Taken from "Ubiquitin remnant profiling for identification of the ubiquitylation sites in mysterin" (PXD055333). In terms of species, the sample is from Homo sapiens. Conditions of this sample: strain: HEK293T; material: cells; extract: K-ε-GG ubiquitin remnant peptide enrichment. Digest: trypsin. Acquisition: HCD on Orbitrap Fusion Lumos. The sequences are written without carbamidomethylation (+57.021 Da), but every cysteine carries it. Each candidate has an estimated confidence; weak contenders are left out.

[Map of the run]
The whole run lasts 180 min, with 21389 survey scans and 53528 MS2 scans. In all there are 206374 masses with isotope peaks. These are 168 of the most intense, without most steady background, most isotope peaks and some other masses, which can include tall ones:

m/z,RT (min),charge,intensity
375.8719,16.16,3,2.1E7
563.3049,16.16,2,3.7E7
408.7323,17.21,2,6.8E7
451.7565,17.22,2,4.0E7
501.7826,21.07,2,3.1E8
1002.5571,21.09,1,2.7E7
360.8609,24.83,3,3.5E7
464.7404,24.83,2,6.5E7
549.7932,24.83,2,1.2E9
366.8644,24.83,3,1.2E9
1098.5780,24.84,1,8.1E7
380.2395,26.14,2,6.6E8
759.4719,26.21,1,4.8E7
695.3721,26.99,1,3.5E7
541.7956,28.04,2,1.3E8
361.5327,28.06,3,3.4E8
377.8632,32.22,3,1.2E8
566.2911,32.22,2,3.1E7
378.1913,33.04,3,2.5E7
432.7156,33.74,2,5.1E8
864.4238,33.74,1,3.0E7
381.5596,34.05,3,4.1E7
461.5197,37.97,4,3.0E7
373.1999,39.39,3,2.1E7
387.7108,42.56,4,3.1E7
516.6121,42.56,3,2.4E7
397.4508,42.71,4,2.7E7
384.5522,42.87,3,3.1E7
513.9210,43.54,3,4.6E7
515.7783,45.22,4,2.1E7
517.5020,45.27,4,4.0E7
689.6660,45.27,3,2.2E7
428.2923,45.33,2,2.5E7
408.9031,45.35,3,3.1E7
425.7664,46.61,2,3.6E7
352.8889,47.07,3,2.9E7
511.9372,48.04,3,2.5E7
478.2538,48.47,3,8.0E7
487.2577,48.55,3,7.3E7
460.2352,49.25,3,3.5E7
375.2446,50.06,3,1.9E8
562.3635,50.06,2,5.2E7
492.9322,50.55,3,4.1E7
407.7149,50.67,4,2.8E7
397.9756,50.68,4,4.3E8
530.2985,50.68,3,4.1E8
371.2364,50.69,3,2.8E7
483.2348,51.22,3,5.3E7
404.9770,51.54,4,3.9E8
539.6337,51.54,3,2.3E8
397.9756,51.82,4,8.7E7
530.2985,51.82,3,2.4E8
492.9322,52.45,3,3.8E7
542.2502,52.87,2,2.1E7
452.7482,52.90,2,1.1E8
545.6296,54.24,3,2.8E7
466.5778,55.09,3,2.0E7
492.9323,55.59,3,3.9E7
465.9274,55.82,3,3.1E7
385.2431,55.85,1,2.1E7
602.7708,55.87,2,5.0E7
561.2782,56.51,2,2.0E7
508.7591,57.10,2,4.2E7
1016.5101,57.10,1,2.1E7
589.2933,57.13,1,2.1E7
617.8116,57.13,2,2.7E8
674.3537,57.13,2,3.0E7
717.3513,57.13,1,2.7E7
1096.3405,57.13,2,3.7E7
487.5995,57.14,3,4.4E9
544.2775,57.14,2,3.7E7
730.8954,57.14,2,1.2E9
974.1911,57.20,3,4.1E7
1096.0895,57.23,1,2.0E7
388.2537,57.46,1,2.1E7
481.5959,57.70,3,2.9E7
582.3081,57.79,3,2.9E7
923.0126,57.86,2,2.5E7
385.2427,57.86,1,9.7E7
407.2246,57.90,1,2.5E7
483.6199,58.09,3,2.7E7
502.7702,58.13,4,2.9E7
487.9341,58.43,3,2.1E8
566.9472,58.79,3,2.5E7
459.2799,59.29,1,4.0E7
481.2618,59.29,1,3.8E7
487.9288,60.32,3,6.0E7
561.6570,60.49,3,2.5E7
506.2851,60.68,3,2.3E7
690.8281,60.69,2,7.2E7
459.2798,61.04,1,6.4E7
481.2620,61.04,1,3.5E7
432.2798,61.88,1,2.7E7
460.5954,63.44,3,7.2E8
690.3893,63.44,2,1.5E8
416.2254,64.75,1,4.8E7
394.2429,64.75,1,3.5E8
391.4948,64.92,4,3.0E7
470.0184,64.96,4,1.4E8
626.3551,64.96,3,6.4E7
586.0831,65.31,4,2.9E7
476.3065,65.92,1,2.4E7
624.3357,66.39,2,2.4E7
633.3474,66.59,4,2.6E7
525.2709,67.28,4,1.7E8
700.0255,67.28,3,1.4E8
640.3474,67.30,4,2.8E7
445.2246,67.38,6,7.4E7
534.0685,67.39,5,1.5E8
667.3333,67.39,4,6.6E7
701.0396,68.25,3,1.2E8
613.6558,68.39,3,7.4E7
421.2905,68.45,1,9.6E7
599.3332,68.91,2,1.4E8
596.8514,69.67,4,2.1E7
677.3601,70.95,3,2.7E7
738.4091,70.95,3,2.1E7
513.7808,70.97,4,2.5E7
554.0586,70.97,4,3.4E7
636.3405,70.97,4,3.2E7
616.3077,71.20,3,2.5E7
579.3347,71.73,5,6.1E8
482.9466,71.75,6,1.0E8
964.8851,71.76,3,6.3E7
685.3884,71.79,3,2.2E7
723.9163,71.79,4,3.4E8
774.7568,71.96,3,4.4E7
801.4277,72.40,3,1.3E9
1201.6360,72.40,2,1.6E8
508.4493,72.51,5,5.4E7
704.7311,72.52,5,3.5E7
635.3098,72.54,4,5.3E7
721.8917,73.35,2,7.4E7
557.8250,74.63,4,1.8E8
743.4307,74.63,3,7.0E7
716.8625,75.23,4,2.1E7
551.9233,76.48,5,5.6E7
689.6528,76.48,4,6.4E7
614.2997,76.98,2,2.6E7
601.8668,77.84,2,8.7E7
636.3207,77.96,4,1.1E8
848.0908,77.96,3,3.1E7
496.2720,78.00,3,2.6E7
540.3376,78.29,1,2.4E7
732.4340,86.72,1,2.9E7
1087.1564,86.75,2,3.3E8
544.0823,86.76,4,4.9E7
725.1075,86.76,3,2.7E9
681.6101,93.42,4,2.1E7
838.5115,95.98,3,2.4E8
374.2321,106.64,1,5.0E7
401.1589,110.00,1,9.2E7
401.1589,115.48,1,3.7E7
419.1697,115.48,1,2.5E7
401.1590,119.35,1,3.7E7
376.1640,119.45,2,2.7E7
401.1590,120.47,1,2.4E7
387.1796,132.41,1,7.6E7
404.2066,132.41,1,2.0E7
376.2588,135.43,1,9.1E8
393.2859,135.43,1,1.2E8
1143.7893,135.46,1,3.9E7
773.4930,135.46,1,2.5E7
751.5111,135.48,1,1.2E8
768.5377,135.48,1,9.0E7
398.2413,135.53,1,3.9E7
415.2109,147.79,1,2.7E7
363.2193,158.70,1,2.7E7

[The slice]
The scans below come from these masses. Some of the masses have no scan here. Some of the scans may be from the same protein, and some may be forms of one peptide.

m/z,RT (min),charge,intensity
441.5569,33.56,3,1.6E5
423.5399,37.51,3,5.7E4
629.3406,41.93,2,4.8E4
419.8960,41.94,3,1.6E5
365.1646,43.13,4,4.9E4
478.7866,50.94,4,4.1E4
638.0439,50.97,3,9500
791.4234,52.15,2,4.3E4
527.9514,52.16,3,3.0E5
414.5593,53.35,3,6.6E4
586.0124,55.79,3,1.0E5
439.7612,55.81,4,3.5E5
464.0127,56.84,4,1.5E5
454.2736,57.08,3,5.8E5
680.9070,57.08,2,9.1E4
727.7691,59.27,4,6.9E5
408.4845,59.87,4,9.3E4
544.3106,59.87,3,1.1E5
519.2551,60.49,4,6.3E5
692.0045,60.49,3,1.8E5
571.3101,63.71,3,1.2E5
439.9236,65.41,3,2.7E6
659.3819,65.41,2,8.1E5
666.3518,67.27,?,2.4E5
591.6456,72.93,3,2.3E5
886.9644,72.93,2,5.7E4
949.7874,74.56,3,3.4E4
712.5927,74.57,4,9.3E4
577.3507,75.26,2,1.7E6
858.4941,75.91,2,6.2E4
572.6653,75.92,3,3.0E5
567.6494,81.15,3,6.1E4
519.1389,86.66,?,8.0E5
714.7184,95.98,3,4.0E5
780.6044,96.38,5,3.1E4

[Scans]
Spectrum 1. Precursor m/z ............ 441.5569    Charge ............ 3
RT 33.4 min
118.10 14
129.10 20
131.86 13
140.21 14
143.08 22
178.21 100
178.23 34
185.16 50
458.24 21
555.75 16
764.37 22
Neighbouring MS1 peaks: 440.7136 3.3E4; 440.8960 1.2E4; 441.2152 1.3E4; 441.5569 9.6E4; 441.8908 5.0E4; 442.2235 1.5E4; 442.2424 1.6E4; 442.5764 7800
Fragment ions: 764.37: y6, 555.75: y9^2, 458.24: b8^2, 129.10: y1-H2O, 185.16: a2
ID: VISMQK(gg)GGNM(ox)K
ID confidence: 0.65
Other candidates: VISMQKGGNM(ox)K(gg) (prob. 0.15); VISM(ox)QK(gg)GGNMK (prob. 0.10)
Same sequence; the site is what is uncertain.
Source protein: Creatine kinase B-type (CKB, P12277)

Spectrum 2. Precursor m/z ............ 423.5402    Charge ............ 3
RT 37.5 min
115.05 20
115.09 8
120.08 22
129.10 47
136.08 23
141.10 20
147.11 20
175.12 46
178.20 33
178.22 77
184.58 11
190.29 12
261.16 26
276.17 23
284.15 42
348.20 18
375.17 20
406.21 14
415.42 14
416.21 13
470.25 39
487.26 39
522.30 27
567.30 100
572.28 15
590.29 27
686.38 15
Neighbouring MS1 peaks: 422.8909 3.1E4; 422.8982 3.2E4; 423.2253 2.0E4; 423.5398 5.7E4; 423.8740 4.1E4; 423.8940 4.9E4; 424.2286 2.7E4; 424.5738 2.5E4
Fragment ions: 175.12: y1, 276.17: y2, 522.30: y4, 115.05: b2, 406.21: y3-NH3, 120.08: Imm-F
ID: GGNM(ox)K(gg)EVFTR
ID confidence: 0.90
Source protein: Creatine kinase B-type (CKB, P12277)

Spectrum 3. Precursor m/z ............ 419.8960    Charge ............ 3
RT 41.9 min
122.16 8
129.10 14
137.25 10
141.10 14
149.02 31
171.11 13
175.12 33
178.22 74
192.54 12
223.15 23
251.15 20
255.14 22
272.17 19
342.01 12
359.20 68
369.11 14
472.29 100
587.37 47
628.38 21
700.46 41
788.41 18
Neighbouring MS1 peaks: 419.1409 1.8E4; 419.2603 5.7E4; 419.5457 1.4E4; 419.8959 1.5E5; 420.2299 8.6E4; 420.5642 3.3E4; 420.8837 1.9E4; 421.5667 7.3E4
Fragment ions: 175.12: y1, 272.17: y2, 359.20: y3, 472.29: y4, 628.38: y6, 788.41: y7, 255.14: y2-NH3
ID: LNK(gg)CGVISPR
ID confidence: 0.99
Source protein: Small ribosomal subunit protein uS8 (RPS15A, P62244)

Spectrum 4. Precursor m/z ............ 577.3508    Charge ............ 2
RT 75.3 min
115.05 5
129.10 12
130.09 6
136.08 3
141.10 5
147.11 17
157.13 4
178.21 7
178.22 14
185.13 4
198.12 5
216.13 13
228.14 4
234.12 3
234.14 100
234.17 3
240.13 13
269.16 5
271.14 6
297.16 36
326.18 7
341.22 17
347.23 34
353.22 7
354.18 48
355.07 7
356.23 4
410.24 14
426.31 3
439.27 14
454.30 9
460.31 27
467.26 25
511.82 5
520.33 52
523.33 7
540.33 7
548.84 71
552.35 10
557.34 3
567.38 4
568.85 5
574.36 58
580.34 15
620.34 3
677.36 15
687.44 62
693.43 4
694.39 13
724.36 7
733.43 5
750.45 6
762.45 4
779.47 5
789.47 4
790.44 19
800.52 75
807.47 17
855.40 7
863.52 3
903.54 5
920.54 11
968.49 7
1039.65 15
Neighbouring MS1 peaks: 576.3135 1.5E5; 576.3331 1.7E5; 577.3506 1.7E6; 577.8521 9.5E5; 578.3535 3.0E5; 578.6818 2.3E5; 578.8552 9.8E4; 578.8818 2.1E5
Fragment ions: 147.11: y1, 234.14: y2, 347.23: y3, 460.31: y4, 574.36: y5, 687.44: y6, 800.52: y7, 354.18: b2, 467.26: b3, 580.34: b4, 694.39: b5, 807.47: b6, 129.10: y1-H2O, 130.09: y1-NH3, 216.13: y2-H2O, 677.36: b5-NH3, 790.44: b6-NH3, 903.54: b7-NH3, 326.18: a2, 439.27: a3, 552.35: a4, 779.47: a6, 228.14: int LN, 341.22: int LLN, 356.23: int K(gg)L, 454.30: int LLNL
ID: (pyro)-QK(gg)LLNLISK
ID confidence: 0.99
Source protein: Phorbol-12-myristate-13-acetate-induced protein 1 (PMAIP1, Q13794)

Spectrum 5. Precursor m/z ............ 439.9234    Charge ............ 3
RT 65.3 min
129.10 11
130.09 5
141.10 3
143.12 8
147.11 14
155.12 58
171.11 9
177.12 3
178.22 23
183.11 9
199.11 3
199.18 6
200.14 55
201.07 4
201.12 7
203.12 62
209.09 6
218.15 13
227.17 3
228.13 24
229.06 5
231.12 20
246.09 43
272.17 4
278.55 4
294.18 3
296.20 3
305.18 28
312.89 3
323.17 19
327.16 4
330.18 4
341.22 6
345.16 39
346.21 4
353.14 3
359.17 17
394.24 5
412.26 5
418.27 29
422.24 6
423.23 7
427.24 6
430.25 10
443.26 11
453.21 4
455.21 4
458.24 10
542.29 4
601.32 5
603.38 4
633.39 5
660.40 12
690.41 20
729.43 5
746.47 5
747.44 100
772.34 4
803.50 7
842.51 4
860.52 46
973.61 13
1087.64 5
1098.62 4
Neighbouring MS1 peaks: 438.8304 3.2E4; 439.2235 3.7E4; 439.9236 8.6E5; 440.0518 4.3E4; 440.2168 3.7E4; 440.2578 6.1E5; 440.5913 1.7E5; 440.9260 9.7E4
Fragment ions: 147.11: y1, 218.15: y2, 305.18: y3, 418.27: y4, 660.40: y5, 747.44: y6, 860.52: y7, 973.61: y8, 1087.64: y9, 231.12: b2, 345.16: b3, 458.24: b4, 129.10: y1-H2O, 130.09: y1-NH3, 200.14: y2-H2O, 201.12: y2-NH3, 729.43: y6-H2O, 842.51: y7-H2O, 542.29: b9-NH3^2, 203.12: a2, 430.25: a4, 199.18: int LI-CO, 227.17: int LI, 228.13: int NL, 246.09: int MN, 330.18: int SK(gg), 341.22: int NLI, 359.17: int MNL, 443.26: int ISK(gg)
ID: VMNLISK(gg)LSAK
ID confidence: 0.99
Source protein: Hsc70-interacting protein (ST13, P50502) (or a close relative)

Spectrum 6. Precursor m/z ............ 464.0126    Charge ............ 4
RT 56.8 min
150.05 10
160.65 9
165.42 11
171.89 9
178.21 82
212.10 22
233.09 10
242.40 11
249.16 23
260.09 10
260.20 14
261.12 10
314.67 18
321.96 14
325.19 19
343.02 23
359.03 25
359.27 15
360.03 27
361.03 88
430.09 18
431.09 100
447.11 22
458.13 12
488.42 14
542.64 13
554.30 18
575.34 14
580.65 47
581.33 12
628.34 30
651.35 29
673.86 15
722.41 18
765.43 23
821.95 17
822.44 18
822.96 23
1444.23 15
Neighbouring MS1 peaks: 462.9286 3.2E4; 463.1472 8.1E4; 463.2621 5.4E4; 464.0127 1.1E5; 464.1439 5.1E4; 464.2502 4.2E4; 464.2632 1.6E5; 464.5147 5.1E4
Fragment ions: 260.20: y2, 359.27: y3, 575.34: y5, 722.41: y6, 821.95: y13^2, 580.65: y14^3, 325.19: b3
ID: LPNLGKHEK(gg)FSEVLK
ID confidence: 0.55
Other candidates: LPNLGK(gg)HEKFSEVLK (prob. 0.45)
Same sequence; the site is what is uncertain.
Source protein: Creatine kinase B-type (CKB, P12277)

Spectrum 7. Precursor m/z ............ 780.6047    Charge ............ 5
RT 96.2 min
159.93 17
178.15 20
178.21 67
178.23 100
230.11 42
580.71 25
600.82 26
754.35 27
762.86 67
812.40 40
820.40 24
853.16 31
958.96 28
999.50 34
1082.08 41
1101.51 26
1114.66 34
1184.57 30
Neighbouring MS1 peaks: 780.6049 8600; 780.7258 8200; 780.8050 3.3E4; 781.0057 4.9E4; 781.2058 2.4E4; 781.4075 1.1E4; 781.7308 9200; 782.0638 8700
Fragment ions: 1114.66: y9, 1082.08: y19^2, 1184.57: b11, 762.86: b14^2, 812.40: b15^2, 754.35: b14-NH3^2
ID: KKEPVGDDESVPENVLSFDDLTADALANLK(gg)VSQIK
ID confidence: 0.50
Other candidates: KKEPVGDDESVPENVLSFDDLTADALANLKVSQIK(gg) (prob. 0.10)
Same sequence; the site is what is uncertain.
Source protein: Serine--tRNA ligase, cytoplasmic (SARS1, P49591), if the peptide is right

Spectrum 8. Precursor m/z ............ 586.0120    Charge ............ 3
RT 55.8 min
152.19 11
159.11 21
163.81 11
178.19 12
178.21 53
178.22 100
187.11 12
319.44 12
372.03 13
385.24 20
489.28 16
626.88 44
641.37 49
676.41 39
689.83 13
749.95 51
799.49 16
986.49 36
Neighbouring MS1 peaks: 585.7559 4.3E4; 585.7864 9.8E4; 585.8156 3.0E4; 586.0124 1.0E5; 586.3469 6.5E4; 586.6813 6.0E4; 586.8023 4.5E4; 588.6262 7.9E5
Fragment ions: 641.37: y6, 385.24: y7^2, 626.88: y10^2, 676.41: y11^2, 749.95: y12^2, 799.49: y13^2, 489.28: int FVK(gg)
ID: ASVFVK(gg)LQKPNAAIR
ID confidence: 0.85
Source protein: Hsc70-interacting protein (ST13, P50502) (or a close relative)

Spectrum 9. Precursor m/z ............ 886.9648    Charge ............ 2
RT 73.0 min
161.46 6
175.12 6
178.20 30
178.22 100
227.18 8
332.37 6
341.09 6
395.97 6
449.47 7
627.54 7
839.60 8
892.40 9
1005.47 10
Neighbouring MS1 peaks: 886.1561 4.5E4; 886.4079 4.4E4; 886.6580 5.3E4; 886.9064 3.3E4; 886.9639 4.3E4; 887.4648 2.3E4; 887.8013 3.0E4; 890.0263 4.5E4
Fragment ions: 175.12: y1, 892.40: y6, 1005.47: y7, 227.18: b2
ID: LLIDEAILK(gg)CDAER
ID confidence: 0.90
Source protein: Serine--tRNA ligase, cytoplasmic (SARS1, P49591)

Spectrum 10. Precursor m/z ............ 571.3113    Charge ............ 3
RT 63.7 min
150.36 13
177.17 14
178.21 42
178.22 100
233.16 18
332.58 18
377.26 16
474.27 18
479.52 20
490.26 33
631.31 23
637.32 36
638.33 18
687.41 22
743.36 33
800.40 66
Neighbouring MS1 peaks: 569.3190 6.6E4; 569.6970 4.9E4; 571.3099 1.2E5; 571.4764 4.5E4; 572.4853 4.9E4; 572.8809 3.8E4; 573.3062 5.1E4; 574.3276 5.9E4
Fragment ions: 490.26: y4, 637.32: y5, 800.40: y6, 474.27: b4
ID: KPFTPVK(gg)YFSIDR
ID confidence: 0.80
Other candidates: K(gg)PFTPVKYFSIDR (prob. 0.10)
Same sequence; the site is what is uncertain.
Source protein: Phenylalanine--tRNA ligase alpha subunit (FARSA, Q9Y285)

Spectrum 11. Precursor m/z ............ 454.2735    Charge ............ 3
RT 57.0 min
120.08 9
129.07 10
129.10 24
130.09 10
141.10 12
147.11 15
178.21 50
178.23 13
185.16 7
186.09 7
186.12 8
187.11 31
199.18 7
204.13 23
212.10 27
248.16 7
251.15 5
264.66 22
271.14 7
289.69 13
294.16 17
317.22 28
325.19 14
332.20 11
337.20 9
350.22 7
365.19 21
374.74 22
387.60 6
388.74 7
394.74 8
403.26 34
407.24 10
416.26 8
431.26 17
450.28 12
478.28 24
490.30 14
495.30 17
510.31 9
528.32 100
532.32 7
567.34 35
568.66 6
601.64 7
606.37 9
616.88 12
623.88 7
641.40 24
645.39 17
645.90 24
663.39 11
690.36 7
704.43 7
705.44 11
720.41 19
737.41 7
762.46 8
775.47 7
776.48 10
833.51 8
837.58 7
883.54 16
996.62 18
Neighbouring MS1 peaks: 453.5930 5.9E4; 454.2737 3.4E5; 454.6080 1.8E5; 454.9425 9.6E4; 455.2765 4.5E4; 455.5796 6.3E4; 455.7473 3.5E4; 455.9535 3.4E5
Fragment ions: 147.11: y1, 204.13: y2, 317.22: y3, 431.26: y4, 528.32: y5, 264.66: y5^2, 641.40: y6, 883.54: y7, 996.62: y8, 567.34: y9^2, 616.88: y10^2, 645.39: y11^2, 129.07: b2, 365.19: b4, 478.28: b5, 720.41: b6, 833.51: b7, 129.10: y1-H2O, 130.09: y1-NH3, 186.12: y2-H2O, 187.11: y2-NH3, 490.30: y8-NH3^2, 337.20: a4, 450.28: a5, 212.10: int PN, 251.15: int HI, 294.16: int GVH, 325.19: int LPN, 350.22: int VHI, 407.24: int GVHI, 606.37: int HIK(gg)L, 645.90: y11^2 M+1
ID: AGVHIK(gg)LPNLGK
ID confidence: 0.99
Source protein: Creatine kinase B-type (CKB, P12277)

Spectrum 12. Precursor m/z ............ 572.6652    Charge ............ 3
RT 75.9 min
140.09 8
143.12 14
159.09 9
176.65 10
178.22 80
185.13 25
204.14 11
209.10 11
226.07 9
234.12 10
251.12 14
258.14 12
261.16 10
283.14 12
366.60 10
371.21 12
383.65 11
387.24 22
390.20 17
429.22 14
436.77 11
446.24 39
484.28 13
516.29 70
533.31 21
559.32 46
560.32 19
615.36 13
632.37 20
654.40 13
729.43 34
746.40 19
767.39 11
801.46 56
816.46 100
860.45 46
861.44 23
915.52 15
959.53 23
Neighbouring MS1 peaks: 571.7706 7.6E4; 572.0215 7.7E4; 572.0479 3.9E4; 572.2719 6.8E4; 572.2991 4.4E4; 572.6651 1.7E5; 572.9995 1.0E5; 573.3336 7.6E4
Fragment ions: 204.14: y2, 446.24: y4, 559.32: y5, 729.43: y7, 816.46: y8, 915.52: y9, 560.32: y11^2, 484.28: b4, 654.40: b6, 801.46: b7, 429.22: y4-NH3, 143.12: a2, 258.14: int SGL
ID: LGAK(gg)LGFVSGLINQGK
ID confidence: 0.99
Source protein: V-type proton ATPase 116 kDa subunit a 2 (ATP6V0A2, Q9Y487)

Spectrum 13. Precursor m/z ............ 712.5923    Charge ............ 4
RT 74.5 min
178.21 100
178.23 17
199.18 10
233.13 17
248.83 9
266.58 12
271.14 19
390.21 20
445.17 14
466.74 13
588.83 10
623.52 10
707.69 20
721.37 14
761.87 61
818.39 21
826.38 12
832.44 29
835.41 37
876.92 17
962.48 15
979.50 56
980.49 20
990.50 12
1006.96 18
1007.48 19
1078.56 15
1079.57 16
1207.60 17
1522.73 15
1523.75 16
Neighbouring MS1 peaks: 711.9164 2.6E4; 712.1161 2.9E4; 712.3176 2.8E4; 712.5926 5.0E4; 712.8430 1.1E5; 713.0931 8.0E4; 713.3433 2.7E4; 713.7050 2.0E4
Fragment ions: 832.44: y7, 979.50: y8, 1078.56: y9, 1207.60: y10, 1522.73: y13, 761.87: y13^2, 826.38: y14^2, 876.92: y15^2, 1006.96: y17^2, 390.21: b2, 721.37: b5, 835.41: b6, 466.74: b7^2, 962.48: y8-NH3, 271.14: b4-NH3^2, 818.39: b6-NH3, 445.17: int EPSM
ID: FK(gg)PAYNPYTEPSMEVFSYHQGLK
ID confidence: 0.99
Source protein: Phenylalanine--tRNA ligase alpha subunit (FARSA, Q9Y285)

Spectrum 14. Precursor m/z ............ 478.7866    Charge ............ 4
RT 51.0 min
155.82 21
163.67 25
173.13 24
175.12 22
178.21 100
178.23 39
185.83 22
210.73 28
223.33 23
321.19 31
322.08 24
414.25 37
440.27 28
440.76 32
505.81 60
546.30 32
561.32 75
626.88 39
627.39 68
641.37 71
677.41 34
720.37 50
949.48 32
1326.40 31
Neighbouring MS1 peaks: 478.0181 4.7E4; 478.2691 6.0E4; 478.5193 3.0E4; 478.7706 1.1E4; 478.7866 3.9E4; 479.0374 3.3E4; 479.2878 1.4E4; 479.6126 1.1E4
Fragment ions: 175.12: y1, 641.37: y6, 321.19: y6^2, 505.81: y9^2, 626.88: y10^2, 414.25: b4, 561.32: b5, 440.76: y8-NH3^2, 627.39: b10-H2O^2
ID: RASVFVK(gg)LQKPNAAIR
ID confidence: 0.85
Source protein: Hsc70-interacting protein (ST13, P50502) (or a close relative)

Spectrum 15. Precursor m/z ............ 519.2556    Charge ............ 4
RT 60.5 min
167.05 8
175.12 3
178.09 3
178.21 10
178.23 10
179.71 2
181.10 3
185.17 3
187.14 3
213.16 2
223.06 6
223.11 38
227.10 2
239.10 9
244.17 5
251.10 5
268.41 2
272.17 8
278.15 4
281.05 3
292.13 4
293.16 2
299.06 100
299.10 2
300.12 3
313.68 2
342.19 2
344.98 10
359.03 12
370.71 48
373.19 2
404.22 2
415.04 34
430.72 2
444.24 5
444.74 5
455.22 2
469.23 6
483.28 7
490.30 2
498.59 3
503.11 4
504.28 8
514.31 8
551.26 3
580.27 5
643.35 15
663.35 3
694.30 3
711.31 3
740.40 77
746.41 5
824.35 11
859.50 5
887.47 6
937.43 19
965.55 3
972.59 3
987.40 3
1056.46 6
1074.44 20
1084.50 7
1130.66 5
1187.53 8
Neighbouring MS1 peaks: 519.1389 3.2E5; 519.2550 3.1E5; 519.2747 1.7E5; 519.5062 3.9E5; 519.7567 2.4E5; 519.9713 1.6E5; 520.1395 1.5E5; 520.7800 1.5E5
Fragment ions: 175.12: y1, 272.17: y2, 514.31: y3, 643.35: y4, 740.40: y5, 370.71: y5^2, 887.47: y6, 444.24: y6^2, 251.10: b2, 1074.44: b10, 1187.53: b11, 223.11: a2, 227.10: int PE
ID: SYGQDHLDTGLFPEK(gg)PR
ID confidence: 0.99
Source protein: Sodium-dependent multivitamin transporter (SLC5A6, Q9Y289)

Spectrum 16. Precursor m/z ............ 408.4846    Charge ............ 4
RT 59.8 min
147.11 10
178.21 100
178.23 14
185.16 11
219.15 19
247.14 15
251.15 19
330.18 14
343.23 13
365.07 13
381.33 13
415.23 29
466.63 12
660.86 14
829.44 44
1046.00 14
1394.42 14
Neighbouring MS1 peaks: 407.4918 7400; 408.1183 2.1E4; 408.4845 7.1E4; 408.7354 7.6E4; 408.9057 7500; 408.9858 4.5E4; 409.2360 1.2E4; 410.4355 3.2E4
Fragment ions: 147.11: y1, 829.44: y7, 415.23: y7^2, 330.18: b2
ID: K(gg)SIFVLPNDDLKK
ID confidence: 0.90
Source protein: Nucleosome-remodeling factor subunit BPTF (BPTF, Q12830)

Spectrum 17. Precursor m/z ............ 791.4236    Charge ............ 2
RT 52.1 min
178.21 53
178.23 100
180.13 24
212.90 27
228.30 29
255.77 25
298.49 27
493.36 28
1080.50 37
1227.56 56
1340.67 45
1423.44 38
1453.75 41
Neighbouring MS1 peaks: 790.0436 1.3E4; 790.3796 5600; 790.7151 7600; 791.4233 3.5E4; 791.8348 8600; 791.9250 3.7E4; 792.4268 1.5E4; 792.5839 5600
Fragment ions: 1080.50: y8, 1227.56: y9, 1340.67: y10, 1453.75: y11
ID: KLLFSSEK(gg)SSWR
ID confidence: 0.90
Source protein: Ubiquitin carboxyl-terminal hydrolase MINDY-3 (MINDY3, Q9H8M7)

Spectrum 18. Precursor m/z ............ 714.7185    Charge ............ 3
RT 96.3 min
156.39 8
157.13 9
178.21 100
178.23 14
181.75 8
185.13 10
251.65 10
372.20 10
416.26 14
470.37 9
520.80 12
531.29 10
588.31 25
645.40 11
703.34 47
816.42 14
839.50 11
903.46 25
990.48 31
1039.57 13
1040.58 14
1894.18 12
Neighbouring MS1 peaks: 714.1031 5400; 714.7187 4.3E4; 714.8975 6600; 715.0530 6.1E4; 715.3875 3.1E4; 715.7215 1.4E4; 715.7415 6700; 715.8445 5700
Fragment ions: 416.26: y4, 531.29: y5, 588.31: y6, 703.34: y7, 816.42: y8, 903.46: y9, 990.48: y10, 185.13: b2, 839.50: b7, 1039.57: b9, 157.13: a2, 1040.58: b9 M+1
ID: AIEK(gg)LAVEALSSLDGDLAGR
ID confidence: 0.99
Source protein: Creatine kinase B-type (CKB, P12277)

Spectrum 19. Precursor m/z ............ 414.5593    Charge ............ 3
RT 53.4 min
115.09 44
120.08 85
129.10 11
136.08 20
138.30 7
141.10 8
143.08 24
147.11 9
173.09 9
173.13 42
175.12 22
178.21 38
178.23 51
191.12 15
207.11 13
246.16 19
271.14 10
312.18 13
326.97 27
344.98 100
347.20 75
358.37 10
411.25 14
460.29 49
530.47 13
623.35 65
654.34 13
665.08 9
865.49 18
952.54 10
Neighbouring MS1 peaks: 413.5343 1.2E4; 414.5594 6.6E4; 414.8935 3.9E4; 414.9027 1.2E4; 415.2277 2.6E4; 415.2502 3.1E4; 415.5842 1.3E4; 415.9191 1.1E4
Fragment ions: 175.12: y1, 246.16: y2, 347.20: y3, 460.29: y4, 623.35: y5, 312.18: y5^2, 865.49: y6, 143.08: b2, 115.09: a2, 173.09: int TA, 120.08: Imm-F, 136.08: Imm-Y
ID: AAFSK(gg)YLTAR
ID confidence: 0.99
Source protein: ATP-binding cassette sub-family D member 3 (ABCD3, P28288)

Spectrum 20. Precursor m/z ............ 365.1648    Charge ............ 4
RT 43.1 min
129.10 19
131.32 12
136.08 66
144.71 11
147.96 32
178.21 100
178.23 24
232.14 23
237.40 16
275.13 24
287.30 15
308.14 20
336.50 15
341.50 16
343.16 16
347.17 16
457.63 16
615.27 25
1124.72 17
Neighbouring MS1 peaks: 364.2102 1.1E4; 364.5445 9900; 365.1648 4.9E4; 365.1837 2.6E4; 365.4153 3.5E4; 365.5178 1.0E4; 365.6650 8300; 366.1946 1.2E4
Fragment ions: 232.14: y2, 347.17: y3, 615.27: y5, 308.14: y5^2, 275.13: b2, 136.08: Imm-Y
ID: HHEYYLHMDGR
ID confidence: 0.90
Source protein: ATP-binding cassette sub-family D member 3 (ABCD3, P28288)

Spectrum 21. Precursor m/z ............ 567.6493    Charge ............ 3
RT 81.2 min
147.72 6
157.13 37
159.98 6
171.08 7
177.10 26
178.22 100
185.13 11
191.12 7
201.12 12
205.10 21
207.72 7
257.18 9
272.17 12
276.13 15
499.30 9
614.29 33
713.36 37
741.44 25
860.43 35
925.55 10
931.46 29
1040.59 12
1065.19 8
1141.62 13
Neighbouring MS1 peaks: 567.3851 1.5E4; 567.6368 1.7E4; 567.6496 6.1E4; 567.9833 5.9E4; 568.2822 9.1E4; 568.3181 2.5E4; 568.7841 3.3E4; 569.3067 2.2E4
Fragment ions: 272.17: y2, 499.30: y4, 741.44: y5, 925.55: y7, 1040.59: y8, 1141.62: y9, 185.13: b2, 157.13: a2
ID: AIDLFTDAIK(gg)LNPR
ID confidence: 0.99
Source protein: Hsc70-interacting protein (ST13, P50502) (or a close relative)
Probably co-isolated: GFAFVYFER (2+), giving 205.10: b2, 276.13: b3, 614.29: y4, 713.36: y5, 860.43: y6, 931.46: y7

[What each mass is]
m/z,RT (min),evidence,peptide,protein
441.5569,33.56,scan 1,VISMQK(gg)GGNM(ox)K (site uncertain),CKB
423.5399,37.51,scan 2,GGNM(ox)K(gg)EVFTR,CKB
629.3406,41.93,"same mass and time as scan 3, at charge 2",LNK(gg)CGVISPR,RPS15A
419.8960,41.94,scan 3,LNK(gg)CGVISPR,RPS15A
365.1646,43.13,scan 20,HHEYYLHMDGR,ABCD3
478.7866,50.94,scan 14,RASVFVK(gg)LQKPNAAIR,ST13 (or a close relative)
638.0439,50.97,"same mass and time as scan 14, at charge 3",RASVFVK(gg)LQKPNAAIR,ST13 (or a close relative)
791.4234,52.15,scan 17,KLLFSSEK(gg)SSWR,MINDY3
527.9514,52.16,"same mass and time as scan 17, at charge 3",KLLFSSEK(gg)SSWR,MINDY3
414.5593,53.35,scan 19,AAFSK(gg)YLTAR,ABCD3
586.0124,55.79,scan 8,ASVFVK(gg)LQKPNAAIR,ST13 (or a close relative)
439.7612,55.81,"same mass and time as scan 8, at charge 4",ASVFVK(gg)LQKPNAAIR,ST13 (or a close relative)
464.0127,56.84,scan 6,LPNLGKHEK(gg)FSEVLK (site uncertain),CKB
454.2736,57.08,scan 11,AGVHIK(gg)LPNLGK,CKB
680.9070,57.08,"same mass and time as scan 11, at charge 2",AGVHIK(gg)LPNLGK,CKB
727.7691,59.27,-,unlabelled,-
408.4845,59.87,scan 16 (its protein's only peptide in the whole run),K(gg)SIFVLPNDDLKK,BPTF (rests on one peptide)
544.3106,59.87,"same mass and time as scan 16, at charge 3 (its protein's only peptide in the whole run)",K(gg)SIFVLPNDDLKK,BPTF (rests on one peptide)
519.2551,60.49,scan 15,SYGQDHLDTGLFPEK(gg)PR,SLC5A6
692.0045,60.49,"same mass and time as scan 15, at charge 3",SYGQDHLDTGLFPEK(gg)PR,SLC5A6
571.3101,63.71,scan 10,KPFTPVK(gg)YFSIDR (site uncertain),FARSA
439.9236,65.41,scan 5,VMNLISK(gg)LSAK,ST13 (or a close relative)
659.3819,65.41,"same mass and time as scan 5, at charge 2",VMNLISK(gg)LSAK,ST13 (or a close relative)
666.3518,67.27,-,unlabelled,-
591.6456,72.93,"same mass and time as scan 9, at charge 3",LLIDEAILK(gg)CDAER,SARS1
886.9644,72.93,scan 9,LLIDEAILK(gg)CDAER,SARS1
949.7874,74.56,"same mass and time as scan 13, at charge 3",FK(gg)PAYNPYTEPSMEVFSYHQGLK,FARSA
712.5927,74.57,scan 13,FK(gg)PAYNPYTEPSMEVFSYHQGLK,FARSA
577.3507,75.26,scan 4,(pyro)-QK(gg)LLNLISK,PMAIP1
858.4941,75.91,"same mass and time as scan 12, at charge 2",LGAK(gg)LGFVSGLINQGK,ATP6V0A2
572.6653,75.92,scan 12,LGAK(gg)LGFVSGLINQGK,ATP6V0A2
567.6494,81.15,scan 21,AIDLFTDAIK(gg)LNPR,ST13 (or a close relative)
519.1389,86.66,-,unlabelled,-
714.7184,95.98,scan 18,AIEK(gg)LAVEALSSLDGDLAGR,CKB
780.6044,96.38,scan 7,KKEPVGDDESVPENVLSFDDLTADALANLK(gg)VSQIK (uncertain),"SARS1, if the peptide is right"

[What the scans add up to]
- Scans 1, 2, 6, 11 and 18: 5 peptides of Creatine kinase B-type (CKB, P12277). These scans cover residues 153-172, 237-252 and 293-313 of its 381 residues.
- Scans 5, 8, 14 and 21: 4 peptides of Hsc70-interacting protein (ST13, P50502). These scans cover residues 133-146, 154-169 and 354-364 of its 369 residues. Each could also come from a close relative.
- Scans 10 and 13: 2 peptides of Phenylalanine--tRNA ligase alpha subunit (FARSA, Q9Y285). These scans cover residues 343-355 and 405-427 of its 508 residues.
- Scans 19 and 20: 2 peptides of ATP-binding cassette sub-family D member 3 (ABCD3, P28288). These scans cover residues 2-11 and 632-642 of its 659 residues.